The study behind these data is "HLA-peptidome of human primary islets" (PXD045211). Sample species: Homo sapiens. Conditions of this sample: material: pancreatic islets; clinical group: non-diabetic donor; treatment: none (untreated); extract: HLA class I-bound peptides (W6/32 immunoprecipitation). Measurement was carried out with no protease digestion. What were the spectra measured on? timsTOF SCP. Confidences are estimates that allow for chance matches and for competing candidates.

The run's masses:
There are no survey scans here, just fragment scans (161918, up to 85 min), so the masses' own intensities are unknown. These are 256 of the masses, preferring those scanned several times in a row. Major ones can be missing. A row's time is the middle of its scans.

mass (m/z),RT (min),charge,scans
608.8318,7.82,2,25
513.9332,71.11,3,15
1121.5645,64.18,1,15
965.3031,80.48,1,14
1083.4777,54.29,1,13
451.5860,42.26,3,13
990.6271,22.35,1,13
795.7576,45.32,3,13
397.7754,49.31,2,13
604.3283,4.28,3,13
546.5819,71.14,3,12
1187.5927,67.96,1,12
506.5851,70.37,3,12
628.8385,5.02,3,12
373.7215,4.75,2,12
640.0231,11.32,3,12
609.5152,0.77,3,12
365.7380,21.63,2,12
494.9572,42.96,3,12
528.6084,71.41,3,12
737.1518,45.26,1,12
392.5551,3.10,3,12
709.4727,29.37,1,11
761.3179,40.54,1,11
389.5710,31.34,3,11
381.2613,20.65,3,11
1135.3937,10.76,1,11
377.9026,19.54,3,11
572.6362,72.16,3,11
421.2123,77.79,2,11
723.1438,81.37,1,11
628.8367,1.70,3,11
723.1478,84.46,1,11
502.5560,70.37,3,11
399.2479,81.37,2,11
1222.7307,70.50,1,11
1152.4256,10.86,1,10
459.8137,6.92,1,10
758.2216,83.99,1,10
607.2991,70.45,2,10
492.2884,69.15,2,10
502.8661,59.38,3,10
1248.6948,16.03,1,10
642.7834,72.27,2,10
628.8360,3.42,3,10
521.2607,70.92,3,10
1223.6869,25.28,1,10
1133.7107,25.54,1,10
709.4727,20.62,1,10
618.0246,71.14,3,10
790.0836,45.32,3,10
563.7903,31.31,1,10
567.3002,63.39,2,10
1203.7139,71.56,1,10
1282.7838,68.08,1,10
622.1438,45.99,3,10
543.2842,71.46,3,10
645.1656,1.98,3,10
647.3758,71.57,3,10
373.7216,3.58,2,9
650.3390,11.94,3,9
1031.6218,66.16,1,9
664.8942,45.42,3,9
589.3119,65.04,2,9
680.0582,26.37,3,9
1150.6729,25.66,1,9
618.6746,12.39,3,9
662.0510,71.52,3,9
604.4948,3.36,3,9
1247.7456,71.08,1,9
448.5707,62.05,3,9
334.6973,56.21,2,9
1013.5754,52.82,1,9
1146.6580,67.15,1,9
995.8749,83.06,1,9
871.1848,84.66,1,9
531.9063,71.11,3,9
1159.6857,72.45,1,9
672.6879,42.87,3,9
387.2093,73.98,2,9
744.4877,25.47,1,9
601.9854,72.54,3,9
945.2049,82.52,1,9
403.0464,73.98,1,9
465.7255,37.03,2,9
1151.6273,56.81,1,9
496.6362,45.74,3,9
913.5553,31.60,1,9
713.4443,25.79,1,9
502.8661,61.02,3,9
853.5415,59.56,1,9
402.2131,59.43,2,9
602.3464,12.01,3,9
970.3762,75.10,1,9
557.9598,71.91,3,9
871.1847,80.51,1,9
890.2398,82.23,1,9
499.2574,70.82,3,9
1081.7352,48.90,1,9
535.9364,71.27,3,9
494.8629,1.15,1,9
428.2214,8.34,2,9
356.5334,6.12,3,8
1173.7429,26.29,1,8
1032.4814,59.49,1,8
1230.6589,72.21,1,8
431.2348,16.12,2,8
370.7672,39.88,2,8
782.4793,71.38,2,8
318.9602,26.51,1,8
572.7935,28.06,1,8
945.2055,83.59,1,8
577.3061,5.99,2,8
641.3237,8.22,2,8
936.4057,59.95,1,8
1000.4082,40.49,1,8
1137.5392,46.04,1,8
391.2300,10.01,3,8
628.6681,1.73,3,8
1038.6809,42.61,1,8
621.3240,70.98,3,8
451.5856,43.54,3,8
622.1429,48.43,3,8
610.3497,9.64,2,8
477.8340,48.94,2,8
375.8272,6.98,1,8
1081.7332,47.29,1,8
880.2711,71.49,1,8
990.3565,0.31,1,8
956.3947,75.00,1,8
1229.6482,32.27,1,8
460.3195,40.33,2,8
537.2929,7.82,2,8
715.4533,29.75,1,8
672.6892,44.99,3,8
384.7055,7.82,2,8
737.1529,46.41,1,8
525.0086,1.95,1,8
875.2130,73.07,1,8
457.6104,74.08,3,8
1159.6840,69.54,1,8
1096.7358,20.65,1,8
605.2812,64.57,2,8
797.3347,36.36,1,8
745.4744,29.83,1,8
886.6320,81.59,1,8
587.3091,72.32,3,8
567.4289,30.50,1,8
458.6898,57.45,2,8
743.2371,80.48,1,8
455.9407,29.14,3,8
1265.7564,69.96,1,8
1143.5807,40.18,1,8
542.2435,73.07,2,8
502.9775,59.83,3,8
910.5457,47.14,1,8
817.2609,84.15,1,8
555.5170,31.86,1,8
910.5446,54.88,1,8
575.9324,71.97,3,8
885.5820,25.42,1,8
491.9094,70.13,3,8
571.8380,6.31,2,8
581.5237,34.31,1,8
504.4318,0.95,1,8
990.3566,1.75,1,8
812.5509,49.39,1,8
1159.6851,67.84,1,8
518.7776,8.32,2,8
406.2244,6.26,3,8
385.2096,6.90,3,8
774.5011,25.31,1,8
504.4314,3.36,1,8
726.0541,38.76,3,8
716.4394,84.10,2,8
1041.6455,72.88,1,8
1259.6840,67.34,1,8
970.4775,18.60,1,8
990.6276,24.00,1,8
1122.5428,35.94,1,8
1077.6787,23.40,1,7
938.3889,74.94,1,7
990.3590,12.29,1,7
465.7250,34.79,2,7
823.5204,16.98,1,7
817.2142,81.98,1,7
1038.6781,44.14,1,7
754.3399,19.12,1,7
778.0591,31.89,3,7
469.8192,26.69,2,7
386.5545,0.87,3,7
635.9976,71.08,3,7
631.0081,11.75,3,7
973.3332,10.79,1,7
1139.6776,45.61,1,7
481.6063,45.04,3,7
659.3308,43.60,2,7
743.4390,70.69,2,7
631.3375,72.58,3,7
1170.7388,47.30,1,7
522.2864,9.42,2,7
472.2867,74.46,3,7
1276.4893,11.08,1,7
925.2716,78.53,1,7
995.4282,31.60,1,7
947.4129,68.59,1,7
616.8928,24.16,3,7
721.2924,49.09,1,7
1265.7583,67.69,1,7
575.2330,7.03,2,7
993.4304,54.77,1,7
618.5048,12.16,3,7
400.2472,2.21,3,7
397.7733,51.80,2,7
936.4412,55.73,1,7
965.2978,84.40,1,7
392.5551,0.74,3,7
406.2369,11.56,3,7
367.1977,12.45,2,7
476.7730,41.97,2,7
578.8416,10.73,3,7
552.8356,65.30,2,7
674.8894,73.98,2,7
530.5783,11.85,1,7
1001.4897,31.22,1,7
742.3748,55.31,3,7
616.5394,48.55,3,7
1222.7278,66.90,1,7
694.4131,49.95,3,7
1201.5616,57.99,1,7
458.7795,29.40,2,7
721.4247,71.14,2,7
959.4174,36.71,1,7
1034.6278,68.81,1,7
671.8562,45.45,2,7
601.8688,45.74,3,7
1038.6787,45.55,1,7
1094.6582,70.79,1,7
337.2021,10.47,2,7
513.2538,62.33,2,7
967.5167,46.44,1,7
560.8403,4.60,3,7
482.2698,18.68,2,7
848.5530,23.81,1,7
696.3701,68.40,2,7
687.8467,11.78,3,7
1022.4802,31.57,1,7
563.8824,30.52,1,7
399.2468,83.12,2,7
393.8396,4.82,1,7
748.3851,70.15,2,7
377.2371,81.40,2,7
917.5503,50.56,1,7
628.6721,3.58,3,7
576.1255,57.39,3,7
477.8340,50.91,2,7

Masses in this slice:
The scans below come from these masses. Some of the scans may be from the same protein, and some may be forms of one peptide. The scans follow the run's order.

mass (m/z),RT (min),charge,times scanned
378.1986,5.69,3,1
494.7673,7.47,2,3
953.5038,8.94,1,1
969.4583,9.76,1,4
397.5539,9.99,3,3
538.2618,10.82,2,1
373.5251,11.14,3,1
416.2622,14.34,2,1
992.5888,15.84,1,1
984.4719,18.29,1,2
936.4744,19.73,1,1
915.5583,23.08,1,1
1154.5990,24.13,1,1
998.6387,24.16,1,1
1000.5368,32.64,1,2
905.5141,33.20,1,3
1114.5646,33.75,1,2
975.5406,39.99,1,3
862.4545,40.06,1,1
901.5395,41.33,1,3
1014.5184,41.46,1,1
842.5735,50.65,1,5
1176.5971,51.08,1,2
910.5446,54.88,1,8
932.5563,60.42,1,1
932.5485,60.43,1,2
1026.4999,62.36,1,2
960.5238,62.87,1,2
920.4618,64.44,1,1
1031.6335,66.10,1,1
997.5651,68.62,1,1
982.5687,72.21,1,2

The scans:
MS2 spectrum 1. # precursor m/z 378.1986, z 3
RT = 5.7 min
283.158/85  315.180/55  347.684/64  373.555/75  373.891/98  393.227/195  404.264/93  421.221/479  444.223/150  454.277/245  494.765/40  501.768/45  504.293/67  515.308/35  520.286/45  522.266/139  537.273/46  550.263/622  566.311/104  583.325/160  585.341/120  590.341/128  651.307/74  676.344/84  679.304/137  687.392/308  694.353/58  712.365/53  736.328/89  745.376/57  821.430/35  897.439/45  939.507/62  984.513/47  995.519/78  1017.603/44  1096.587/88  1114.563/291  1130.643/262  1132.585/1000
First choice: RTYEEGLKH [0.99]
Peak labels:
283.158/85 [y5-H2O 2+]  315.180/55 [?]  347.684/64 [y6-H2O 2+]  373.555/75 [?]  373.891/98 [?]  393.227/195 [a3]  404.264/93 [?]  421.221/479 [b3]  444.223/150 [?]  454.277/245 [y4]  494.765/40 [?]  501.768/45 [?]  504.293/67 [?]  515.308/35 [?]  520.286/45 [?]  522.266/139 [a4]  537.273/46 [?]  550.263/622 [b4]  566.311/104 [?]  583.325/160 [y5]  585.341/120 [?]  590.341/128 [?]  651.307/74 [a5]  676.344/84 [?]  679.304/137 [b5]  687.392/308 [?]  694.353/58 [y6-H2O]  712.365/53 [y6]  736.328/89 [b6]  745.376/57 [?]  821.430/35 [?]  897.439/45 [?]  939.507/62 [?]  984.513/47 [?]  995.519/78 [?]  1017.603/44 [?]  1096.587/88 [?]  1114.563/291 [?]  1130.643/262 [?]  1132.585/1000 [precursor]

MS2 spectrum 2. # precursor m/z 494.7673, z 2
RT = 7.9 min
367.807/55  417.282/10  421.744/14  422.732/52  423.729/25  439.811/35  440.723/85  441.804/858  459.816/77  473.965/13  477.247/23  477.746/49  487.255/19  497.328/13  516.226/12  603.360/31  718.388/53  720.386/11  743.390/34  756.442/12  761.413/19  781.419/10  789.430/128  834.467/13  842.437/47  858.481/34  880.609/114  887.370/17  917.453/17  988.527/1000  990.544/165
First choice: AQADWAAKK [0.90]
Peak labels:
367.807/55 [?]  417.282/10 [y4]  421.744/14 [?]  422.732/52 [?]  423.729/25 [?]  439.811/35 [?]  440.723/85 [?]  441.804/858 [?]  459.816/77 [?]  473.965/13 [?]  477.247/23 [?]  477.746/49 [?]  487.255/19 [?]  497.328/13 [?]  516.226/12 [?]  603.360/31 [y5]  718.388/53 [y6]  720.386/11 [?]  743.390/34 [?]  756.442/12 [?]  761.413/19 [?]  781.419/10 [?]  789.430/128 [y7]  834.467/13 [?]  842.437/47 [b8]  858.481/34 [?]  880.609/114 [?]  887.370/17 [?]  917.453/17 [?]  988.527/1000 [precursor]  990.544/165 [?]

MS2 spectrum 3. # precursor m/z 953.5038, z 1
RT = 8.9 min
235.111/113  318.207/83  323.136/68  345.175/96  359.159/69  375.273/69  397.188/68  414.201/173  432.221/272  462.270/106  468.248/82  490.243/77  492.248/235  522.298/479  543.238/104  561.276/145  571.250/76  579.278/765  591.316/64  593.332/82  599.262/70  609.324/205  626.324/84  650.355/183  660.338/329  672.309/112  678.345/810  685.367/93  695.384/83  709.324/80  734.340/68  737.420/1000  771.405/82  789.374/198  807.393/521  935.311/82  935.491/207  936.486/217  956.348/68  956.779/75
First choice: TDKSFVEK [0.99]
Peak labels:
235.111/113 [SF internal]  318.207/83 [?]  323.136/68 [?]  345.175/96 [b3]  359.159/69 [?]  375.273/69 [?]  397.188/68 [?]  414.201/173 [b4-H2O]  432.221/272 [?]  462.270/106 [KSFV internal]  468.248/82 [?]  490.243/77 [?]  492.248/235 [?]  522.298/479 [y4]  543.238/104 [?]  561.276/145 [b5-H2O]  571.250/76 [?]  579.278/765 [b5]  591.316/64 [y5-H2O]  593.332/82 [?]  599.262/70 [?]  609.324/205 [y5]  626.324/84 [?]  650.355/183 [a6]  660.338/329 [b6-H2O]  672.309/112 [?]  678.345/810 [b6]  685.367/93 [?]  695.384/83 [?]  709.324/80 [?]  734.340/68 [?]  737.420/1000 [y6]  771.405/82 [?]  789.374/198 [b7-H2O]  807.393/521 [b7]  935.311/82 [?]  935.491/207 [precursor-H2O]  936.486/217 [precursor-NH3]  956.348/68 [?]  956.779/75 [?]

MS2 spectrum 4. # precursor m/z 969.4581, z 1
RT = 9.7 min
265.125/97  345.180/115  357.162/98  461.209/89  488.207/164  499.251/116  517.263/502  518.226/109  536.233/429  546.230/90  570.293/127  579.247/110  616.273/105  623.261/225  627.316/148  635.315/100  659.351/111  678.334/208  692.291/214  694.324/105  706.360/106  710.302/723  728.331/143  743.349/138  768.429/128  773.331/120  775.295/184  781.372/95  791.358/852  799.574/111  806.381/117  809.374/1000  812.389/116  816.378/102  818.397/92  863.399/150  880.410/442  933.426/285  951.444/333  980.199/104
First choice: YEKDSSVAA [0.99]
Peak labels:
265.125/97 [a2]  345.180/115 [SSVA internal]  357.162/98 [?]  461.209/89 [?]  488.207/164 [?]  499.251/116 [?]  517.263/502 [?]  518.226/109 [b4-H2O]  536.233/429 [b4]  546.230/90 [?]  570.293/127 [?]  579.247/110 [?]  616.273/105 [?]  623.261/225 [b5]  627.316/148 [?]  635.315/100 [?]  659.351/111 [y7-H2O]  678.334/208 [?]  692.291/214 [b6-H2O]  694.324/105 [?]  706.360/106 [?]  710.302/723 [b6]  728.331/143 [?]  743.349/138 [?]  768.429/128 [?]  773.331/120 [?]  775.295/184 [?]  781.372/95 [a7]  791.358/852 [b7-H2O]  799.574/111 [?]  806.381/117 [y8]  809.374/1000 [b7]  812.389/116 [?]  816.378/102 [?]  818.397/92 [?]  863.399/150 [b8-NH3]  880.410/442 [b8]  933.426/285 [?]  951.444/333 [precursor-H2O]  980.199/104 [?]

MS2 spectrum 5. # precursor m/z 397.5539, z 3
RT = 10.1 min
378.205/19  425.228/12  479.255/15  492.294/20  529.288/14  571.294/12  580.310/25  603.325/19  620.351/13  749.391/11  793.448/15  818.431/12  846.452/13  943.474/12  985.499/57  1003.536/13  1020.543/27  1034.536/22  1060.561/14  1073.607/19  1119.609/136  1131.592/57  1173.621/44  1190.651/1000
First choice: REREQFRVA [0.90]
Peak labels:
378.205/19 [?]  425.228/12 [b3-NH3]  479.255/15 [?]  492.294/20 [y4]  529.288/14 [?]  571.294/12 [b4]  580.310/25 [?]  603.325/19 [y5-NH3]  620.351/13 [y5]  749.391/11 [y6]  793.448/15 [?]  818.431/12 [?]  846.452/13 [?]  943.474/12 [?]  985.499/57 [b7-NH3]  1003.536/13 [?]  1020.543/27 [?]  1034.536/22 [y8]  1060.561/14 [?]  1073.607/19 [?]  1119.609/136 [?]  1131.592/57 [?]  1173.621/44 [?]  1190.651/1000 [precursor]

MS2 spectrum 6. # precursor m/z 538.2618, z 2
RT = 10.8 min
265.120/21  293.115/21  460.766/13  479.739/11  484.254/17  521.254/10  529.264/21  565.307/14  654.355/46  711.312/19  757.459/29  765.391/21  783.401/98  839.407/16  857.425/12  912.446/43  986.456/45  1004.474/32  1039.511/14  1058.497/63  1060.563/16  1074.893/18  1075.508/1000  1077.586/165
First choice: YEEGLKHEA [0.99]
Peak labels:
265.120/21 [a2]  293.115/21 [b2]  460.766/13 [?]  479.739/11 [?]  484.254/17 [y4]  521.254/10 [?]  529.264/21 [?]  565.307/14 [?]  654.355/46 [y6]  711.312/19 [?]  757.459/29 [?]  765.391/21 [y7-H2O]  783.401/98 [y7]  839.407/16 [b7-H2O]  857.425/12 [b7]  912.446/43 [y8]  986.456/45 [b8]  1004.474/32 [?]  1039.511/14 [?]  1058.497/63 [?]  1060.563/16 [?]  1074.893/18 [?]  1075.508/1000 [precursor]  1077.586/165 [?]

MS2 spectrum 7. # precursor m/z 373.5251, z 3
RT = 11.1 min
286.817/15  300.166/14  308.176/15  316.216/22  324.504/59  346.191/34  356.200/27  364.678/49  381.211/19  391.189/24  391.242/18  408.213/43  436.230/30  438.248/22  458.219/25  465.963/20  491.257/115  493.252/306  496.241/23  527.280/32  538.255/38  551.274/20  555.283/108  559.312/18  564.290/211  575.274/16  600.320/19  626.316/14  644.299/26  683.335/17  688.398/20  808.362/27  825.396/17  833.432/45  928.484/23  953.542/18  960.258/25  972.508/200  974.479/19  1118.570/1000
First choice: HRNFAGNRF [0.98]
Peak labels:
286.817/15 [?]  300.166/14 [?]  308.176/15 [?]  316.216/22 [?]  324.504/59 [?]  346.191/34 [?]  356.200/27 [?]  364.678/49 [?]  381.211/19 [?]  391.189/24 [b3-NH3]  391.242/18 [?]  408.213/43 [b3]  436.230/30 [y3]  438.248/22 [?]  458.219/25 [?]  465.963/20 [?]  491.257/115 [y8 2+]  493.252/306 [y4]  496.241/23 [?]  527.280/32 [a4]  538.255/38 [b4-NH3]  551.274/20 [?]  555.283/108 [b4]  559.312/18 [?]  564.290/211 [y5]  575.274/16 [?]  600.320/19 [?]  626.316/14 [b5]  644.299/26 [?]  683.335/17 [b6]  688.398/20 [?]  808.362/27 [y7-NH3]  825.396/17 [y7]  833.432/45 [?]  928.484/23 [?]  953.542/18 [?]  960.258/25 [?]  972.508/200 [?]  974.479/19 [?]  1118.570/1000 [precursor]

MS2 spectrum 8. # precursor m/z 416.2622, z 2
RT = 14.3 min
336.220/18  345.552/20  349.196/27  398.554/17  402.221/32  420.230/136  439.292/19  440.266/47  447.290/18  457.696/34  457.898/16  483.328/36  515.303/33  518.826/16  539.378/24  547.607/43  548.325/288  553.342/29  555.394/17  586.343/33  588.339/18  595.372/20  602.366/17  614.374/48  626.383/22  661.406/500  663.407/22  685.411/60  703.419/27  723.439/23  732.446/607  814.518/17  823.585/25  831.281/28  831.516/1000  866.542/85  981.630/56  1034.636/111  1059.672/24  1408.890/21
First choice: VAIKAMAK [0.99]
Peak labels:
336.220/18 [?]  345.552/20 [?]  349.196/27 [y3]  398.554/17 [?]  402.221/32 [y4-H2O]  420.230/136 [y4]  439.292/19 [?]  440.266/47 [?]  447.290/18 [?]  457.696/34 [?]  457.898/16 [?]  483.328/36 [b5]  515.303/33 [?]  518.826/16 [?]  539.378/24 [?]  547.607/43 [?]  548.325/288 [y5]  553.342/29 [?]  555.394/17 [?]  586.343/33 [?]  588.339/18 [?]  595.372/20 [?]  602.366/17 [?]  614.374/48 [b6]  626.383/22 [?]  661.406/500 [y6]  663.407/22 [?]  685.411/60 [b7]  703.419/27 [?]  723.439/23 [?]  732.446/607 [y7]  814.518/17 [?]  823.585/25 [?]  831.281/28 [?]  831.516/1000 [precursor]  866.542/85 [?]  981.630/56 [?]  1034.636/111 [?]  1059.672/24 [?]  1408.890/21 [?]

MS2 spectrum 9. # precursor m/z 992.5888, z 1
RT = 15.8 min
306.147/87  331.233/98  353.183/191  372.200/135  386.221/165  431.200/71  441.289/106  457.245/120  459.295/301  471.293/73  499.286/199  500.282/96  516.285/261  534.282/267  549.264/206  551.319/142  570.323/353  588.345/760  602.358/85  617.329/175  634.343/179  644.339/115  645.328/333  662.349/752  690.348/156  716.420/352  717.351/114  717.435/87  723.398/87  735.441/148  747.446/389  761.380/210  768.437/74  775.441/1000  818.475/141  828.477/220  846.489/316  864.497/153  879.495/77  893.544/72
First choice: LYKEQLAK [0.99]
Peak labels:
306.147/87 [?]  331.233/98 [y3]  353.183/191 [?]  372.200/135 [?]  386.221/165 [?]  431.200/71 [?]  441.289/106 [y4-H2O]  457.245/120 [?]  459.295/301 [y4]  471.293/73 [?]  499.286/199 [KEQL internal]  500.282/96 [KEQL internal M+1]  516.285/261 [b4-H2O]  534.282/267 [b4]  549.264/206 [YKEQ internal]  551.319/142 [?]  570.323/353 [y5-H2O]  588.345/760 [y5]  602.358/85 [?]  617.329/175 [?]  634.343/179 [?]  644.339/115 [b5-H2O]  645.328/333 [b5-NH3]  662.349/752 [b5]  690.348/156 [?]  716.420/352 [y6]  717.351/114 [?]  717.435/87 [y6 M+1]  723.398/87 [?]  735.441/148 [?]  747.446/389 [a6]  761.380/210 [?]  768.437/74 [?]  775.441/1000 [b6]  818.475/141 [a7]  828.477/220 [b7-H2O]  846.489/316 [b7]  864.497/153 [?]  879.495/77 [y7]  893.544/72 [?]

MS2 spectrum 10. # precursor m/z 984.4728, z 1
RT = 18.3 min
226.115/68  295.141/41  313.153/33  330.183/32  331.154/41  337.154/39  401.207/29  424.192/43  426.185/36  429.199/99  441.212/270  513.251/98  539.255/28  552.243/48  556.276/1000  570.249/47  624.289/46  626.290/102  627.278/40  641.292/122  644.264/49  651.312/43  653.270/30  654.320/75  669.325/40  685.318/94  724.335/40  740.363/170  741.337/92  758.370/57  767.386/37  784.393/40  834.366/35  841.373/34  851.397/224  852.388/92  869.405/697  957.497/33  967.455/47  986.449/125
First choice: AEVEPQSQP [0.95]
Peak labels:
226.115/68 [?]  295.141/41 [?]  313.153/33 [y3-H2O]  330.183/32 [?]  331.154/41 [y3]  337.154/39 [?]  401.207/29 [a4]  424.192/43 [?]  426.185/36 [?]  429.199/99 [b4]  441.212/270 [y4-H2O]  513.251/98 [?]  539.255/28 [y5-NH3]  552.243/48 [?]  556.276/1000 [y5]  570.249/47 [?]  624.289/46 [?]  626.290/102 [?]  627.278/40 [?]  641.292/122 [?]  644.264/49 [?]  651.312/43 [?]  653.270/30 [?]  654.320/75 [b6]  669.325/40 [?]  685.318/94 [y6]  724.335/40 [b7-NH3]  740.363/170 [?]  741.337/92 [b7]  758.370/57 [?]  767.386/37 [?]  784.393/40 [y7]  834.366/35 [?]  841.373/34 [?]  851.397/224 [b8-H2O]  852.388/92 [b8-NH3]  869.405/697 [b8]  957.497/33 [?]  967.455/47 [precursor-NH3]  986.449/125 [?]

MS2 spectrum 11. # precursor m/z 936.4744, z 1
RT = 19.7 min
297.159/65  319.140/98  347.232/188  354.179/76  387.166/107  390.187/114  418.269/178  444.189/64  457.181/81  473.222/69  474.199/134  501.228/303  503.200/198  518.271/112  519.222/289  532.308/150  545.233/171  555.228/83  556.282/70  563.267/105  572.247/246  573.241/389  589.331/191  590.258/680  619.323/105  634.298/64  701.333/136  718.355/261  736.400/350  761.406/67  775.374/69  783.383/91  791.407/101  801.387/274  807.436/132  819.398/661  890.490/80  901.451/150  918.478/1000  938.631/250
First choice: EAFGNAKTV [0.99]
Peak labels:
297.159/65 [?]  319.140/98 [FGN internal]  347.232/188 [y3]  354.179/76 [?]  387.166/107 [b4-H2O]  390.187/114 [?]  418.269/178 [y4]  444.189/64 [?]  457.181/81 [?]  473.222/69 [?]  474.199/134 [?]  501.228/303 [?]  503.200/198 [?]  518.271/112 [?]  519.222/289 [b5]  532.308/150 [y5]  545.233/171 [?]  555.228/83 [?]  556.282/70 [?]  563.267/105 [?]  572.247/246 [b6-H2O]  573.241/389 [b6-NH3]  589.331/191 [y6]  590.258/680 [b6]  619.323/105 [?]  634.298/64 [?]  701.333/136 [b7-NH3]  718.355/261 [b7]  736.400/350 [y7]  761.406/67 [?]  775.374/69 [?]  783.383/91 [?]  791.407/101 [a8]  801.387/274 [b8-H2O]  807.436/132 [y8]  819.398/661 [b8]  890.490/80 [?]  901.451/150 [?]  918.478/1000 [precursor-H2O]  938.631/250 [?]

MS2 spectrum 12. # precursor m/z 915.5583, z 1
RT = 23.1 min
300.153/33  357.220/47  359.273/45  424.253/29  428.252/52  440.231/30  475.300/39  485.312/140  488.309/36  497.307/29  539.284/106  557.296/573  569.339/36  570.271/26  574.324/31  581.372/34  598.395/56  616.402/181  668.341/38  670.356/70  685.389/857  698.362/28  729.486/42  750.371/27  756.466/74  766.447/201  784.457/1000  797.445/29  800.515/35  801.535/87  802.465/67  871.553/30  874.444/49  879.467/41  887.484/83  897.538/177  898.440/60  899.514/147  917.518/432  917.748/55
First choice: DALKEKVI [0.99]
Peak labels:
300.153/33 [b3]  357.220/47 [?]  359.273/45 [?]  424.253/29 [?]  428.252/52 [b4]  440.231/30 [?]  475.300/39 [?]  485.312/140 [KEKV internal]  488.309/36 [y4]  497.307/29 [?]  539.284/106 [b5-H2O]  557.296/573 [b5]  569.339/36 [?]  570.271/26 [?]  574.324/31 [?]  581.372/34 [?]  598.395/56 [y5-H2O]  616.402/181 [y5]  668.341/38 [?]  670.356/70 [?]  685.389/857 [b6]  698.362/28 [?]  729.486/42 [y6]  750.371/27 [?]  756.466/74 [a7]  766.447/201 [b7-H2O]  784.457/1000 [b7]  797.445/29 [?]  800.515/35 [y7]  801.535/87 [?]  802.465/67 [?]  871.553/30 [?]  874.444/49 [?]  879.467/41 [?]  887.484/83 [?]  897.538/177 [precursor-H2O]  898.440/60 [?]  899.514/147 [?]  917.518/432 [?]  917.748/55 [?]

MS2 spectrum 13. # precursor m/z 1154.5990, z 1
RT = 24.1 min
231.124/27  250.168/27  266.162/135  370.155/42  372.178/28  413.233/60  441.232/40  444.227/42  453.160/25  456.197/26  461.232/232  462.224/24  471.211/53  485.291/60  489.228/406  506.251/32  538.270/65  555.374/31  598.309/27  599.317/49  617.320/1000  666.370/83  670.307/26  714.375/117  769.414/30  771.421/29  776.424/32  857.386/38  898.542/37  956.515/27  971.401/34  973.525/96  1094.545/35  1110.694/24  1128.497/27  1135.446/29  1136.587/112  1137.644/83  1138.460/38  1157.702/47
First choice: FGFHKPKMY [0.99]
Peak labels:
231.124/27 [?]  250.168/27 [?]  266.162/135 [HK internal]  370.155/42 [?]  372.178/28 [?]  413.233/60 [FHK internal]  441.232/40 [y3]  444.227/42 [?]  453.160/25 [?]  456.197/26 [?]  461.232/232 [a4]  462.224/24 [?]  471.211/53 [b4-H2O]  485.291/60 [KPKM internal]  489.228/406 [b4]  506.251/32 [?]  538.270/65 [y4]  555.374/31 [?]  598.309/27 [?]  599.317/49 [b5-H2O]  617.320/1000 [b5]  666.370/83 [y5]  670.307/26 [?]  714.375/117 [b6]  769.414/30 [?]  771.421/29 [?]  776.424/32 [?]  857.386/38 [?]  898.542/37 [?]  956.515/27 [b8-NH3]  971.401/34 [?]  973.525/96 [b8]  1094.545/35 [?]  1110.694/24 [?]  1128.497/27 [?]  1135.446/29 [?]  1136.587/112 [precursor-H2O]  1137.644/83 [?]  1138.460/38 [?]  1157.702/47 [?]

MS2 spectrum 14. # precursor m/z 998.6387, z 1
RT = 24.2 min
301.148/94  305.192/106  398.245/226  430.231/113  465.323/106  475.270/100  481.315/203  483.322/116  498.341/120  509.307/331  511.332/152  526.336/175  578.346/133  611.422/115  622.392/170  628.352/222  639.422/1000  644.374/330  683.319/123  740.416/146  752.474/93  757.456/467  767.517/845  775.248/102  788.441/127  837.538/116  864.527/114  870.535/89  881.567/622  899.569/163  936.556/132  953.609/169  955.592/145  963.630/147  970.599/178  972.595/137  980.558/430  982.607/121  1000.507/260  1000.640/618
First choice: KLLGNIKNV [0.99]
Peak labels:
301.148/94 [?]  305.192/106 [?]  398.245/226 [LLGN internal]  430.231/113 [?]  465.323/106 [?]  475.270/100 [?]  481.315/203 [?]  483.322/116 [?]  498.341/120 [a5]  509.307/331 [b5-NH3]  511.332/152 [?]  526.336/175 [b5]  578.346/133 [?]  611.422/115 [a6]  622.392/170 [b6-NH3]  628.352/222 [?]  639.422/1000 [b6]  644.374/330 [y6]  683.319/123 [?]  740.416/146 [?]  752.474/93 [?]  757.456/467 [y7]  767.517/845 [b7]  775.248/102 [?]  788.441/127 [?]  837.538/116 [?]  864.527/114 [b8-NH3]  870.535/89 [y8]  881.567/622 [b8]  899.569/163 [?]  936.556/132 [?]  953.609/169 [?]  955.592/145 [?]  963.630/147 [?]  970.599/178 [?]  972.595/137 [?]  980.558/430 [?]  982.607/121 [?]  1000.507/260 [?]  1000.640/618 [?]

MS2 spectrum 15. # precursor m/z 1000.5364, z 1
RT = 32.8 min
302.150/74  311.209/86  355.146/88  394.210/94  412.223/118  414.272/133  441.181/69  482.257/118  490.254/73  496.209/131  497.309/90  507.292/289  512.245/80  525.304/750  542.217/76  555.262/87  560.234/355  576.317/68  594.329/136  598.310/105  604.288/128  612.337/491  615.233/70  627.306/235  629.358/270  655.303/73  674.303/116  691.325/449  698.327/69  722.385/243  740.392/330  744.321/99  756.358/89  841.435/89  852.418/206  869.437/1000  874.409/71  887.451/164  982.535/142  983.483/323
First choice: LPVSQSQEI [0.99]
Peak labels:
302.150/74 [?]  311.209/86 [?]  355.146/88 [?]  394.210/94 [?]  412.223/118 [PVSQ internal]  414.272/133 [?]  441.181/69 [?]  482.257/118 [?]  490.254/73 [?]  496.209/131 [?]  497.309/90 [a5]  507.292/289 [b5-H2O]  512.245/80 [?]  525.304/750 [b5]  542.217/76 [?]  555.262/87 [?]  560.234/355 [?]  576.317/68 [?]  594.329/136 [b6-H2O]  598.310/105 [?]  604.288/128 [y5]  612.337/491 [b6]  615.233/70 [?]  627.306/235 [PVSQSQ internal]  629.358/270 [?]  655.303/73 [?]  674.303/116 [y6-NH3]  691.325/449 [y6]  698.327/69 [?]  722.385/243 [b7-H2O]  740.392/330 [b7]  744.321/99 [?]  756.358/89 [?]  841.435/89 [a8]  852.418/206 [b8-NH3]  869.437/1000 [b8]  874.409/71 [?]  887.451/164 [y8]  982.535/142 [precursor-H2O]  983.483/323 [?]

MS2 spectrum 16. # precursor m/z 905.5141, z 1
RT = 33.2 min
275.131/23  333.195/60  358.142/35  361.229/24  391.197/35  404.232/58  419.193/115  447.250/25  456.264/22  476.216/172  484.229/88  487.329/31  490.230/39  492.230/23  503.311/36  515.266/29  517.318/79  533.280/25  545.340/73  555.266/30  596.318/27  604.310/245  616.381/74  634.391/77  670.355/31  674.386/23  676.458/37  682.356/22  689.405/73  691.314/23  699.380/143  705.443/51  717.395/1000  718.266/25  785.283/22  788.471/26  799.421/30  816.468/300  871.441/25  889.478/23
First choice: AEAFGKIVA [0.99]
Peak labels:
275.131/23 [?]  333.195/60 [FGK internal]  358.142/35 [?]  361.229/24 [?]  391.197/35 [a4]  404.232/58 [AFGK internal]  419.193/115 [b4]  447.250/25 [?]  456.264/22 [?]  476.216/172 [b5]  484.229/88 [?]  487.329/31 [y5]  490.230/39 [?]  492.230/23 [?]  503.311/36 [?]  515.266/29 [?]  517.318/79 [?]  533.280/25 [?]  545.340/73 [?]  555.266/30 [?]  596.318/27 [?]  604.310/245 [b6]  616.381/74 [?]  634.391/77 [y6]  670.355/31 [?]  674.386/23 [?]  676.458/37 [?]  682.356/22 [?]  689.405/73 [a7]  691.314/23 [?]  699.380/143 [b7-H2O]  705.443/51 [y7]  717.395/1000 [b7]  718.266/25 [?]  785.283/22 [?]  788.471/26 [a8]  799.421/30 [b8-NH3]  816.468/300 [b8]  871.441/25 [?]  889.478/23 [?]

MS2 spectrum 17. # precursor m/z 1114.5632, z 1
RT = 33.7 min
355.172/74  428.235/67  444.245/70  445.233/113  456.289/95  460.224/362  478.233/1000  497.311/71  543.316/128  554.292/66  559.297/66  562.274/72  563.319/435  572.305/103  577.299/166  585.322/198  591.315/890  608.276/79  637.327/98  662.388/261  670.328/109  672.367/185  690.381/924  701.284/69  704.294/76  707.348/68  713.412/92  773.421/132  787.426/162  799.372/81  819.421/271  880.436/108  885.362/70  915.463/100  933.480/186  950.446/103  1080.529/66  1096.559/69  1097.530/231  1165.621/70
First choice: FSKDIVENY [0.99]
Peak labels:
355.172/74 [?]  428.235/67 [?]  444.245/70 [SKDI internal]  445.233/113 [?]  456.289/95 [KDIV internal]  460.224/362 [b4-H2O]  478.233/1000 [b4]  497.311/71 [?]  543.316/128 [?]  554.292/66 [?]  559.297/66 [?]  562.274/72 [?]  563.319/435 [a5]  572.305/103 [?]  577.299/166 [?]  585.322/198 [?]  591.315/890 [b5]  608.276/79 [?]  637.327/98 [y5]  662.388/261 [a6]  670.328/109 [?]  672.367/185 [b6-H2O]  690.381/924 [b6]  701.284/69 [?]  704.294/76 [?]  707.348/68 [?]  713.412/92 [?]  773.421/132 [?]  787.426/162 [?]  799.372/81 [?]  819.421/271 [b7]  880.436/108 [y7]  885.362/70 [?]  915.463/100 [b8-H2O]  933.480/186 [b8]  950.446/103 [y8-NH3]  1080.529/66 [?]  1096.559/69 [precursor-H2O]  1097.530/231 [precursor-NH3]  1165.621/70 [?]

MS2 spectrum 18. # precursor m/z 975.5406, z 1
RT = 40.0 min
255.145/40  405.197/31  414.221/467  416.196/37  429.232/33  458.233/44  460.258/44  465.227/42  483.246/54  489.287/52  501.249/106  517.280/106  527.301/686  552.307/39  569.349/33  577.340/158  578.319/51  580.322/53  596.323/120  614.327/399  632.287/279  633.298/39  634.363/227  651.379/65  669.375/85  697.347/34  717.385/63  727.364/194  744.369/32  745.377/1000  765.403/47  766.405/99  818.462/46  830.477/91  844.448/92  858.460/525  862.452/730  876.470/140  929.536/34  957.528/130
First choice: IPMGKSMLV [0.99]
Peak labels:
255.145/40 [?]  405.197/31 [?]  414.221/467 [PMGK internal]  416.196/37 [?]  429.232/33 [?]  458.233/44 [?]  460.258/44 [KSML internal]  465.227/42 [?]  483.246/54 [?]  489.287/52 [?]  501.249/106 [PMGKS internal]  517.280/106 [?]  527.301/686 [b5]  552.307/39 [?]  569.349/33 [?]  577.340/158 [y5]  578.319/51 [?]  580.322/53 [?]  596.323/120 [b6-H2O]  614.327/399 [b6]  632.287/279 [PMGKSM internal]  633.298/39 [PMGKSM internal M+1]  634.363/227 [y6]  651.379/65 [?]  669.375/85 [?]  697.347/34 [?]  717.385/63 [a7]  727.364/194 [b7-H2O]  744.369/32 [?]  745.377/1000 [b7]  765.403/47 [y7]  766.405/99 [?]  818.462/46 [?]  830.477/91 [a8]  844.448/92 [y8-H2O]  858.460/525 [b8]  862.452/730 [y8]  876.470/140 [?]  929.536/34 [?]  957.528/130 [precursor-H2O]

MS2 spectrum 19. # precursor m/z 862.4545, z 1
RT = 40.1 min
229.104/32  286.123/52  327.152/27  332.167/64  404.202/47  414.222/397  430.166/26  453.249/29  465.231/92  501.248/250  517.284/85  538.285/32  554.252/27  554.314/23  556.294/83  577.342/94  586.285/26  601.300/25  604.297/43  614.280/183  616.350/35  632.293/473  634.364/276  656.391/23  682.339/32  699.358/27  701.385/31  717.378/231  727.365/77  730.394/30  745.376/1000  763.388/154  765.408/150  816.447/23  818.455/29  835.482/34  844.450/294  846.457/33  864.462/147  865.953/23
Against scan 18, this peptide measures about 113.09 Da lighter. Shared peaks include that scan's y5, y6 and y7. Moved by the same mass: that scan's b5 to 414.222 (b4 here), b6 to 501.248 (b5 here), b7 to 632.293 (b6 here), b8 to 745.376 (b7 here).
First choice: PMGKSMLV [0.99]
Peak labels:
229.104/32 [b2]  286.123/52 [b3]  327.152/27 [?]  332.167/64 [SML internal]  404.202/47 [MGKS internal]  414.222/397 [b4]  430.166/26 [?]  453.249/29 [?]  465.231/92 [?]  501.248/250 [b5]  517.284/85 [?]  538.285/32 [?]  554.252/27 [?]  554.314/23 [?]  556.294/83 [?]  577.342/94 [y5]  586.285/26 [?]  601.300/25 [?]  604.297/43 [a6]  614.280/183 [b6-H2O]  616.350/35 [y6-H2O]  632.293/473 [b6]  634.364/276 [y6]  656.391/23 [?]  682.339/32 [?]  699.358/27 [?]  701.385/31 [?]  717.378/231 [a7]  727.365/77 [b7-H2O]  730.394/30 [?]  745.376/1000 [b7]  763.388/154 [?]  765.408/150 [y7]  816.447/23 [?]  818.455/29 [?]  835.482/34 [?]  844.450/294 [precursor-H2O]  846.457/33 [?]  864.462/147 [?]  865.953/23 [?]

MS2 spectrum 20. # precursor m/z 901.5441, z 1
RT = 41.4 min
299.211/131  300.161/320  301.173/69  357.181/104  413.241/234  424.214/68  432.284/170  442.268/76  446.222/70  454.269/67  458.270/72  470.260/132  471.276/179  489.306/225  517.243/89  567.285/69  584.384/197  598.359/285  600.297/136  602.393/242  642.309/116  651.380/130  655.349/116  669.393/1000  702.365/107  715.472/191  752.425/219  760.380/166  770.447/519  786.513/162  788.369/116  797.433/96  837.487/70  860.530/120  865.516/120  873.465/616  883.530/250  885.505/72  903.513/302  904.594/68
First choice: DALLGKATI [0.99]
Peak labels:
299.211/131 [LGK internal]  300.161/320 [b3]  301.173/69 [?]  357.181/104 [?]  413.241/234 [b4]  424.214/68 [?]  432.284/170 [y4]  442.268/76 [a5]  446.222/70 [?]  454.269/67 [?]  458.270/72 [?]  470.260/132 [b5]  471.276/179 [?]  489.306/225 [y5]  517.243/89 [?]  567.285/69 [?]  584.384/197 [y6-H2O]  598.359/285 [b6]  600.297/136 [?]  602.393/242 [y6]  642.309/116 [?]  651.380/130 [b7-H2O]  655.349/116 [?]  669.393/1000 [b7]  702.365/107 [?]  715.472/191 [y7]  752.425/219 [b8-H2O]  760.380/166 [?]  770.447/519 [b8]  786.513/162 [y8]  788.369/116 [?]  797.433/96 [?]  837.487/70 [?]  860.530/120 [?]  865.516/120 [?]  873.465/616 [?]  883.530/250 [precursor-H2O]  885.505/72 [?]  903.513/302 [?]  904.594/68 [?]

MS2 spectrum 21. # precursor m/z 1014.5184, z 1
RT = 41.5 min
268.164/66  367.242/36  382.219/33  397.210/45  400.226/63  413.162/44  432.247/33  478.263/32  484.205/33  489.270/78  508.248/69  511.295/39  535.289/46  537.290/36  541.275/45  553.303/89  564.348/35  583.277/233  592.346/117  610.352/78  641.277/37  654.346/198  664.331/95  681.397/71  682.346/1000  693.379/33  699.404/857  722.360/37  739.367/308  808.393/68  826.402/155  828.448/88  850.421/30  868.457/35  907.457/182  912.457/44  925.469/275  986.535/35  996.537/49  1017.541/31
First choice: GEEPLGVGSVA [0.99]
Peak labels:
268.164/66 [PLG internal]  367.242/36 [PLGV internal]  382.219/33 [?]  397.210/45 [EPLG internal]  400.226/63 [?]  413.162/44 [?]  432.247/33 [y5]  478.263/32 [?]  484.205/33 [?]  489.270/78 [y6]  508.248/69 [b5-H2O]  511.295/39 [PLGVGS internal]  535.289/46 [?]  537.290/36 [?]  541.275/45 [?]  553.303/89 [?]  564.348/35 [?]  583.277/233 [b6]  592.346/117 [?]  610.352/78 [?]  641.277/37 [?]  654.346/198 [a7]  664.331/95 [b7-H2O]  681.397/71 [y8-H2O]  682.346/1000 [b7]  693.379/33 [?]  699.404/857 [y8]  722.360/37 [?]  739.367/308 [b8]  808.393/68 [b9-H2O]  826.402/155 [b9]  828.448/88 [y9]  850.421/30 [?]  868.457/35 [?]  907.457/182 [b10-H2O]  912.457/44 [?]  925.469/275 [b10]  986.535/35 [?]  996.537/49 [?]  1017.541/31 [?]

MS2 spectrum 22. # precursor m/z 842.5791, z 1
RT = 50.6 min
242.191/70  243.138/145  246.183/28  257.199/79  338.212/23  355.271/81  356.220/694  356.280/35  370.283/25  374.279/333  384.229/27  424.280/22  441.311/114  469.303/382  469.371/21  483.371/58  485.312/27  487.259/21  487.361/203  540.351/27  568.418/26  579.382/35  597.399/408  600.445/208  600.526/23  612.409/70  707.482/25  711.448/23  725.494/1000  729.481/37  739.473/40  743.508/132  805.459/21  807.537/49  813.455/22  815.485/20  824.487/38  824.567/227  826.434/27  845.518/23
First choice: IEILKKV [0.85]; or ELLLKKV [0.05]
More than one sequence is compatible with the scan.
Peak labels (first sequence):
242.191/70 [LK internal]  243.138/145 [b2]  246.183/28 [y2]  257.199/79 [KK internal]  338.212/23 [?]  355.271/81 [ILK internal]  356.220/694 [b3]  356.280/35 [ILK internal M+1]  370.283/25 [LKK internal]  374.279/333 [y3]  384.229/27 [?]  424.280/22 [?]  441.311/114 [a4]  469.303/382 [b4]  469.371/21 [?]  483.371/58 [ILKK internal]  485.312/27 [?]  487.259/21 [?]  487.361/203 [y4]  540.351/27 [?]  568.418/26 [?]  579.382/35 [b5-H2O]  597.399/408 [b5]  600.445/208 [y5]  600.526/23 [?]  612.409/70 [?]  707.482/25 [b6-H2O]  711.448/23 [?]  725.494/1000 [b6]  729.481/37 [y6]  739.473/40 [?]  743.508/132 [?]  805.459/21 [?]  807.537/49 [?]  813.455/22 [?]  815.485/20 [?]  824.487/38 [?]  824.567/227 [precursor-H2O]  826.434/27 [?]  845.518/23 [?]

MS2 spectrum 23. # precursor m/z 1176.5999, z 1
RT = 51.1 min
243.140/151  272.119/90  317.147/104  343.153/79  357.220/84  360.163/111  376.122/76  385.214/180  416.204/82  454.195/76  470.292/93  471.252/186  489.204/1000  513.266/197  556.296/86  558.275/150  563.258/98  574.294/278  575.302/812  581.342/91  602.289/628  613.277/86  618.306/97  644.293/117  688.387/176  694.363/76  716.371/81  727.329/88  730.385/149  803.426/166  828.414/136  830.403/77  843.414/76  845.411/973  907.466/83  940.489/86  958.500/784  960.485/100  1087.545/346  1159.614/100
First choice: LEMDLKDLEA [0.98]
Peak labels:
243.140/151 [b2]  272.119/90 [?]  317.147/104 [?]  343.153/79 [?]  357.220/84 [DLK internal]  360.163/111 [MDL internal]  376.122/76 [EMD internal]  385.214/180 [?]  416.204/82 [?]  454.195/76 [?]  470.292/93 [?]  471.252/186 [?]  489.204/1000 [b4]  513.266/197 [?]  556.296/86 [?]  558.275/150 [y5-NH3]  563.258/98 [?]  574.294/278 [a5]  575.302/812 [y5]  581.342/91 [?]  602.289/628 [b5]  613.277/86 [?]  618.306/97 [?]  644.293/117 [?]  688.387/176 [y6]  694.363/76 [?]  716.371/81 [?]  727.329/88 [?]  730.385/149 [b6]  803.426/166 [y7]  828.414/136 [?]  830.403/77 [?]  843.414/76 [?]  845.411/973 [b7]  907.466/83 [?]  940.489/86 [b8-H2O]  958.500/784 [b8]  960.485/100 [?]  1087.545/346 [b9]  1159.614/100 [?]

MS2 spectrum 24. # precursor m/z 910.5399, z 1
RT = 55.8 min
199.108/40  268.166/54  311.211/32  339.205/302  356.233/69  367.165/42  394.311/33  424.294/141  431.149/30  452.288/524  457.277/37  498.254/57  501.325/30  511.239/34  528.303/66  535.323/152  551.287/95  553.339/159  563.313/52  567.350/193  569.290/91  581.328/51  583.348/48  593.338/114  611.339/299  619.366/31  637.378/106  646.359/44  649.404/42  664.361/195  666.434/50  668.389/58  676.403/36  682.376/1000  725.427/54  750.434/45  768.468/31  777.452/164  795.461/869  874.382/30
First choice: IETPGLAIP [0.95]
Peak labels:
199.108/40 [TP internal]  268.166/54 [PGL internal]  311.211/32 [?]  339.205/302 [PGLA internal]  356.233/69 [?]  367.165/42 [?]  394.311/33 [?]  424.294/141 [?]  431.149/30 [?]  452.288/524 [PGLAI internal]  457.277/37 [?]  498.254/57 [b5]  501.325/30 [?]  511.239/34 [?]  528.303/66 [?]  535.323/152 [?]  551.287/95 [?]  553.339/159 [?]  563.313/52 [?]  567.350/193 [y6]  569.290/91 [?]  581.328/51 [?]  583.348/48 [a6]  593.338/114 [?]  611.339/299 [b6]  619.366/31 [?]  637.378/106 [?]  646.359/44 [?]  649.404/42 [?]  664.361/195 [b7-H2O]  666.434/50 [?]  668.389/58 [?]  676.403/36 [?]  682.376/1000 [b7]  725.427/54 [?]  750.434/45 [?]  768.468/31 [?]  777.452/164 [b8-H2O]  795.461/869 [b8]  874.382/30 [?]

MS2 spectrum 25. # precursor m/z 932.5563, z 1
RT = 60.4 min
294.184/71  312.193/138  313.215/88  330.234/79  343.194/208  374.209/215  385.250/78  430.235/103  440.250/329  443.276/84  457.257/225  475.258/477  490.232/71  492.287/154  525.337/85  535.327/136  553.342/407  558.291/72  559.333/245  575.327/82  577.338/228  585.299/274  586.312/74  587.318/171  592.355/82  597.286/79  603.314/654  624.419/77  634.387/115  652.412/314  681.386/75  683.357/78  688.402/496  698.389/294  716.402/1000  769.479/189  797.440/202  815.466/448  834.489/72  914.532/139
First choice: YPLTQLVV [0.99]
Peak labels:
294.184/71 [PLT-H2O internal]  312.193/138 [PLT internal]  313.215/88 [?]  330.234/79 [y3]  343.194/208 [LTQ internal]  374.209/215 [b3]  385.250/78 [?]  430.235/103 [?]  440.250/329 [PLTQ internal]  443.276/84 [?]  457.257/225 [b4-H2O]  475.258/477 [b4]  490.232/71 [?]  492.287/154 [?]  525.337/85 [?]  535.327/136 [?]  553.342/407 [PLTQL internal]  558.291/72 [?]  559.333/245 [y5]  575.327/82 [a5]  577.338/228 [?]  585.299/274 [b5-H2O]  586.312/74 [b5-H2O M+1]  587.318/171 [?]  592.355/82 [?]  597.286/79 [?]  603.314/654 [b5]  624.419/77 [?]  634.387/115 [?]  652.412/314 [PLTQLV internal]  681.386/75 [?]  683.357/78 [?]  688.402/496 [a6]  698.389/294 [b6-H2O]  716.402/1000 [b6]  769.479/189 [y7]  797.440/202 [b7-H2O]  815.466/448 [b7]  834.489/72 [?]  914.532/139 [precursor-H2O]

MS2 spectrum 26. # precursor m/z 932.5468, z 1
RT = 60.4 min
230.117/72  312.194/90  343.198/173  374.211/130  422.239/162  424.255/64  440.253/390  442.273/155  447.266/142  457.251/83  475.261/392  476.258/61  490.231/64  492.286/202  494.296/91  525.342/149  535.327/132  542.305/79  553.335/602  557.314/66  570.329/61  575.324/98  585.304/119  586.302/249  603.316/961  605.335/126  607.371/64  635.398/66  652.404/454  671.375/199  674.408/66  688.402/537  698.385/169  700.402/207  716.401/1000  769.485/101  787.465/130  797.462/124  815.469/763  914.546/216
Same precursor as scan 25 and at about the same time. Recurring here: that scan's b3, b4, b5, b6, b7 and y7.
First choice: YPLTQLVV [0.99]
Peak labels:
230.117/72 [TQ internal]  312.194/90 [PLT internal]  343.198/173 [LTQ internal]  374.211/130 [b3]  422.239/162 [?]  424.255/64 [?]  440.253/390 [PLTQ internal]  442.273/155 [TQLV internal]  447.266/142 [a4]  457.251/83 [b4-H2O]  475.261/392 [b4]  476.258/61 [b4 M+1]  490.231/64 [?]  492.286/202 [?]  494.296/91 [?]  525.342/149 [?]  535.327/132 [?]  542.305/79 [?]  553.335/602 [PLTQL internal]  557.314/66 [?]  570.329/61 [?]  575.324/98 [a5]  585.304/119 [b5-H2O]  586.302/249 [?]  603.316/961 [b5]  605.335/126 [?]  607.371/64 [?]  635.398/66 [?]  652.404/454 [PLTQLV internal]  671.375/199 [?]  674.408/66 [?]  688.402/537 [a6]  698.385/169 [b6-H2O]  700.402/207 [?]  716.401/1000 [b6]  769.485/101 [y7]  787.465/130 [a7]  797.462/124 [b7-H2O]  815.469/763 [b7]  914.546/216 [precursor-H2O]

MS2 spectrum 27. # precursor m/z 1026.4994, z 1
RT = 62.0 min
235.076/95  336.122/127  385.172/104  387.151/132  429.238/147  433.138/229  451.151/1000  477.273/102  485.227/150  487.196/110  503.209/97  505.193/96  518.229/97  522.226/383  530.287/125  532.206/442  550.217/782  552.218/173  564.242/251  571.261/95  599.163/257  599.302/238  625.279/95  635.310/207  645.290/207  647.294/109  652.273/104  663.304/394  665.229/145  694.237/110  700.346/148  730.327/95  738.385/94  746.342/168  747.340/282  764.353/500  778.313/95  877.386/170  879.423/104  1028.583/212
First choice: SM(ox)TDVLTML [0.99]
Peak labels:
235.076/95 [b2]  336.122/127 [b3]  385.172/104 [?]  387.151/132 [b4-CH4SO]  429.238/147 [TDVL internal]  433.138/229 [b4-H2O]  451.151/1000 [b4]  477.273/102 [y4]  485.227/150 [?]  487.196/110 [?]  503.209/97 [?]  505.193/96 [?]  518.229/97 [?]  522.226/383 [a5]  530.287/125 [?]  532.206/442 [b5-H2O]  550.217/782 [b5]  552.218/173 [?]  564.242/251 [?]  571.261/95 [?]  599.163/257 [?]  599.302/238 [b6-CH4SO]  625.279/95 [?]  635.310/207 [a6]  645.290/207 [b6-H2O]  647.294/109 [?]  652.273/104 [?]  663.304/394 [b6]  665.229/145 [?]  694.237/110 [?]  700.346/148 [b7-CH4SO]  730.327/95 [?]  738.385/94 [?]  746.342/168 [b7-H2O]  747.340/282 [?]  764.353/500 [b7]  778.313/95 [?]  877.386/170 [b8-H2O]  879.423/104 [?]  1028.583/212 [?]

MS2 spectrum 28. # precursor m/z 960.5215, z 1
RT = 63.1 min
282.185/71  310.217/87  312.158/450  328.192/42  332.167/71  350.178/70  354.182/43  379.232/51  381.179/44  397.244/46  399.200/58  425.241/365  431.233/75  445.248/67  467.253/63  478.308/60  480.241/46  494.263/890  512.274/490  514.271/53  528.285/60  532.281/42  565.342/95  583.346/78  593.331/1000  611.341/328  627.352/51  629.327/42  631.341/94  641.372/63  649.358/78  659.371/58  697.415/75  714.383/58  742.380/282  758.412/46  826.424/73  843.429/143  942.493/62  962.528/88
First choice: DPVLSVMTV [0.99]
Peak labels:
282.185/71 [?]  310.217/87 [PVL internal]  312.158/450 [b3]  328.192/42 [?]  332.167/71 [y3-H2O]  350.178/70 [y3]  354.182/43 [?]  379.232/51 [?]  381.179/44 [?]  397.244/46 [a4]  399.200/58 [?]  425.241/365 [b4]  431.233/75 [y4-H2O]  445.248/67 [?]  467.253/63 [?]  478.308/60 [?]  480.241/46 [?]  494.263/890 [b5-H2O]  512.274/490 [b5]  514.271/53 [?]  528.285/60 [?]  532.281/42 [?]  565.342/95 [?]  583.346/78 [a6]  593.331/1000 [b6-H2O]  611.341/328 [b6]  627.352/51 [PVLSVM internal]  629.327/42 [?]  631.341/94 [y6-H2O]  641.372/63 [?]  649.358/78 [y6]  659.371/58 [?]  697.415/75 [?]  714.383/58 [a7]  742.380/282 [b7]  758.412/46 [?]  826.424/73 [?]  843.429/143 [b8]  942.493/62 [precursor-H2O]  962.528/88 [?]

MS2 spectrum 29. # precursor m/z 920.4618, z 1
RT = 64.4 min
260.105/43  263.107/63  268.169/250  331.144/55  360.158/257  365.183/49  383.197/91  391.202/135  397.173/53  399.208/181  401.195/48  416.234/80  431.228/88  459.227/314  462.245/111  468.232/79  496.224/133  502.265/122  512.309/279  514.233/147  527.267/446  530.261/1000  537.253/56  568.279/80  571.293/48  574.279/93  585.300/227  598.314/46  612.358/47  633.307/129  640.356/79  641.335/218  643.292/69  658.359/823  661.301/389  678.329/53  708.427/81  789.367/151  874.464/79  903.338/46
First choice: DFPVAMQI [0.99]
Peak labels:
260.105/43 [MQ internal]  263.107/63 [b2]  268.169/250 [PVA internal]  331.144/55 [AMQ internal]  360.158/257 [b3]  365.183/49 [?]  383.197/91 [?]  391.202/135 [y3]  397.173/53 [?]  399.208/181 [PVAM internal]  401.195/48 [?]  416.234/80 [?]  431.228/88 [a4]  459.227/314 [b4]  462.245/111 [y4]  468.232/79 [?]  496.224/133 [?]  502.265/122 [a5]  512.309/279 [?]  514.233/147 [?]  527.267/446 [PVAMQ internal]  530.261/1000 [b5]  537.253/56 [?]  568.279/80 [?]  571.293/48 [?]  574.279/93 [?]  585.300/227 [?]  598.314/46 [?]  612.358/47 [?]  633.307/129 [a6]  640.356/79 [?]  641.335/218 [y6-NH3]  643.292/69 [b6-H2O]  658.359/823 [y6]  661.301/389 [b6]  678.329/53 [?]  708.427/81 [?]  789.367/151 [b7]  874.464/79 [?]  903.338/46 [?]

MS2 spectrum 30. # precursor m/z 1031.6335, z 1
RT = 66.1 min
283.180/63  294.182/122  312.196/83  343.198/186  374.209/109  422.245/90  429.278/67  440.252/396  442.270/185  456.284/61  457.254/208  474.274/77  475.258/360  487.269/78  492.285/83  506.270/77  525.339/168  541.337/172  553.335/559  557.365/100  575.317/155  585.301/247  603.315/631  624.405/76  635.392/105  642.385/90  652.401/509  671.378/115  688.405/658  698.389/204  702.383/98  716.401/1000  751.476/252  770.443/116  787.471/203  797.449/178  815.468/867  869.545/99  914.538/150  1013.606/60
Compared with scan 25, this peptide measures about 99.08 Da heavier. The peaks in common include scan 25's b3, b4, b5, b6 and b7.
First choice: YPLTQLVVV [0.99]
Peak labels:
283.180/63 [?]  294.182/122 [PLT-H2O internal]  312.196/83 [PLT internal]  343.198/186 [LTQ internal]  374.209/109 [b3]  422.245/90 [?]  429.278/67 [?]  440.252/396 [PLTQ internal]  442.270/185 [TQLV internal]  456.284/61 [LTQL internal]  457.254/208 [?]  474.274/77 [?]  475.258/360 [b4]  487.269/78 [?]  492.285/83 [?]  506.270/77 [?]  525.339/168 [?]  541.337/172 [?]  553.335/559 [PLTQL internal]  557.365/100 [y5]  575.317/155 [a5]  585.301/247 [b5-H2O]  603.315/631 [b5]  624.405/76 [?]  635.392/105 [?]  642.385/90 [?]  652.401/509 [PLTQLV internal]  671.378/115 [?]  688.405/658 [a6]  698.389/204 [b6-H2O]  702.383/98 [?]  716.401/1000 [b6]  751.476/252 [?]  770.443/116 [?]  787.471/203 [a7]  797.449/178 [?]  815.468/867 [b7]  869.545/99 [?]  914.538/150 [b8]  1013.606/60 [precursor-H2O]

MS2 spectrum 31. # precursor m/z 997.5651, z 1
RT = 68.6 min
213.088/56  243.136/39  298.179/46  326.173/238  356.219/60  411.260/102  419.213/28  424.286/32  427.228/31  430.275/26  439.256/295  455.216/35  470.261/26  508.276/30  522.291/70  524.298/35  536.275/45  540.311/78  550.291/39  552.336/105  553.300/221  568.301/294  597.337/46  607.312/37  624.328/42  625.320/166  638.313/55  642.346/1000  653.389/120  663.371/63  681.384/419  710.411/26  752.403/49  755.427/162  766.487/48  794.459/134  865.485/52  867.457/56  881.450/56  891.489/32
First choice: LEIPDILNA [0.99]
Peak labels:
213.088/56 [PD internal]  243.136/39 [b2]  298.179/46 [?]  326.173/238 [IPD internal]  356.219/60 [b3]  411.260/102 [?]  419.213/28 [?]  424.286/32 [?]  427.228/31 [?]  430.275/26 [y4]  439.256/295 [IPDI internal]  455.216/35 [EIPD internal]  470.261/26 [?]  508.276/30 [?]  522.291/70 [?]  524.298/35 [?]  536.275/45 [?]  540.311/78 [a5]  550.291/39 [b5-H2O]  552.336/105 [?]  553.300/221 [PDILN internal]  568.301/294 [b5]  597.337/46 [?]  607.312/37 [?]  624.328/42 [y6-H2O]  625.320/166 [y6-NH3]  638.313/55 [?]  642.346/1000 [y6]  653.389/120 [a6]  663.371/63 [b6-H2O]  681.384/419 [b6]  710.411/26 [?]  752.403/49 [?]  755.427/162 [y7]  766.487/48 [?]  794.459/134 [b7]  865.485/52 [?]  867.457/56 [y8-NH3]  881.450/56 [?]  891.489/32 [b8-NH3]

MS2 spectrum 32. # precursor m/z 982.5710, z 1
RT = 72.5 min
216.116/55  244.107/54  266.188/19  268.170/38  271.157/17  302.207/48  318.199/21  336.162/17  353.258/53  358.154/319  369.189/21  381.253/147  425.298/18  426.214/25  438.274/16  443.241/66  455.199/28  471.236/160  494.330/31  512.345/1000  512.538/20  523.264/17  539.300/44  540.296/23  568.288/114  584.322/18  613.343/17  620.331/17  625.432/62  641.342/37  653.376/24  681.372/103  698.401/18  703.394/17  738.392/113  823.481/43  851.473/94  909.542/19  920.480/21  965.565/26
First choice: GWNIPIGLL [0.99]
Peak labels:
216.116/55 [a2]  244.107/54 [b2]  266.188/19 [?]  268.170/38 [PIG internal]  271.157/17 [?]  302.207/48 [y3]  318.199/21 [?]  336.162/17 [?]  353.258/53 [?]  358.154/319 [b3]  369.189/21 [?]  381.253/147 [IPIG internal]  425.298/18 [?]  426.214/25 [?]  438.274/16 [NIPI internal]  443.241/66 [a4]  455.199/28 [?]  471.236/160 [b4]  494.330/31 [?]  512.345/1000 [y5]  512.538/20 [?]  523.264/17 [?]  539.300/44 [?]  540.296/23 [a5]  568.288/114 [b5]  584.322/18 [?]  613.343/17 [?]  620.331/17 [?]  625.432/62 [y6]  641.342/37 [?]  653.376/24 [a6]  681.372/103 [b6]  698.401/18 [?]  703.394/17 [?]  738.392/113 [b7]  823.481/43 [a8]  851.473/94 [b8]  909.542/19 [?]  920.480/21 [?]  965.565/26 [?]

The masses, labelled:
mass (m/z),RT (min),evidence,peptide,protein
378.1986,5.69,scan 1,RTYEEGLKH,STIP1
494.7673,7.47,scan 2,AQADWAAKK,MYH9
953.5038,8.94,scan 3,TDKSFVEK,MYH9 (or a close relative)
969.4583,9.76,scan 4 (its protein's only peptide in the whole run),YEKDSSVAA,NUDT21 (rests on one peptide)
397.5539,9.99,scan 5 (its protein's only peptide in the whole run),REREQFRVA,RBSN (rests on one peptide)
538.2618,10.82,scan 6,YEEGLKHEA,STIP1
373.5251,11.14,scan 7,HRNFAGNRF,DHX9
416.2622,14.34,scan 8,VAIKAMAK,EIF5A (or a close relative)
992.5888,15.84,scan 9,LYKEQLAK,MYH9
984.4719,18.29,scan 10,AEVEPQSQP,QRICH1
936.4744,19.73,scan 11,EAFGNAKTV,MYH9 (or a close relative)
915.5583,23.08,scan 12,DALKEKVI,MAT2A
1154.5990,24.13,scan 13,FGFHKPKMY,SINHCAF
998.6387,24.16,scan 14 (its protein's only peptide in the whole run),KLLGNIKNV,FKBP3 (rests on one peptide)
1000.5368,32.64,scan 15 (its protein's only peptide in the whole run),LPVSQSQEI,PRRC2B (rests on one peptide)
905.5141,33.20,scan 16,AEAFGKIVA,TRIM28
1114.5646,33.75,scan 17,FSKDIVENY,TRIM28
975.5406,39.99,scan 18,IPMGKSMLV,IGF2
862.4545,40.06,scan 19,PMGKSMLV,IGF2
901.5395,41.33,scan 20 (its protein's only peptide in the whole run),DALLGKATI,WWP1 (rests on one peptide)
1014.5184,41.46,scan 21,GEEPLGVGSVA,HARS1
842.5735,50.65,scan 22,IEILKKV,-
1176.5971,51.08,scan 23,LEMDLKDLEA,MYH9
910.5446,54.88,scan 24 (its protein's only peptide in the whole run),IETPGLAIP,FTO (rests on one peptide)
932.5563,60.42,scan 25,YPLTQLVV,ABHD2
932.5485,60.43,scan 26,YPLTQLVV,ABHD2
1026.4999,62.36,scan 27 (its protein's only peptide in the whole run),SM(ox)TDVLTML,KIAA1217 (rests on one peptide)
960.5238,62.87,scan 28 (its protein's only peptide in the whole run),DPVLSVMTV,STOML1 (rests on one peptide)
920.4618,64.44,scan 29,DFPVAMQI,CLTC (or a close relative)
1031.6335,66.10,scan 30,YPLTQLVVV,ABHD2
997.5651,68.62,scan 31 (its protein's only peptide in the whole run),LEIPDILNA,TMA16 (rests on one peptide)
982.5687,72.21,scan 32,GWNIPIGLL,TF

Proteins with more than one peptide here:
- Scans 1 and 6: 2 peptides of Stress-induced-phosphoprotein 1 (STIP1, P31948). These scans cover residues 93-103 of its 543 residues.
- Scans 2, 3, 9, 11 and 23: 5 peptides of Myosin-9 (MYH9, P35579). These scans cover residues 22-30, 219-227, 538-545, 649-656 and 1615-1624 of its 1960 residues. 2 of the peptides could also come from a close relative.
- Scans 16 and 17: 2 peptides of Transcription intermediary factor 1-beta (TRIM28, Q13263). These scans cover residues 125-133 and 402-410 of its 835 residues.
- Scans 18 and 19: 2 peptides of Insulin-like growth factor 2 (IGF2, P01344). These scans cover residues 3-11 of its 180 residues.
- Scans 25, 26 and 30: 2 peptides of Monoacylglycerol lipase ABHD2 (ABHD2, P08910). These scans cover residues 196-204 of its 425 residues.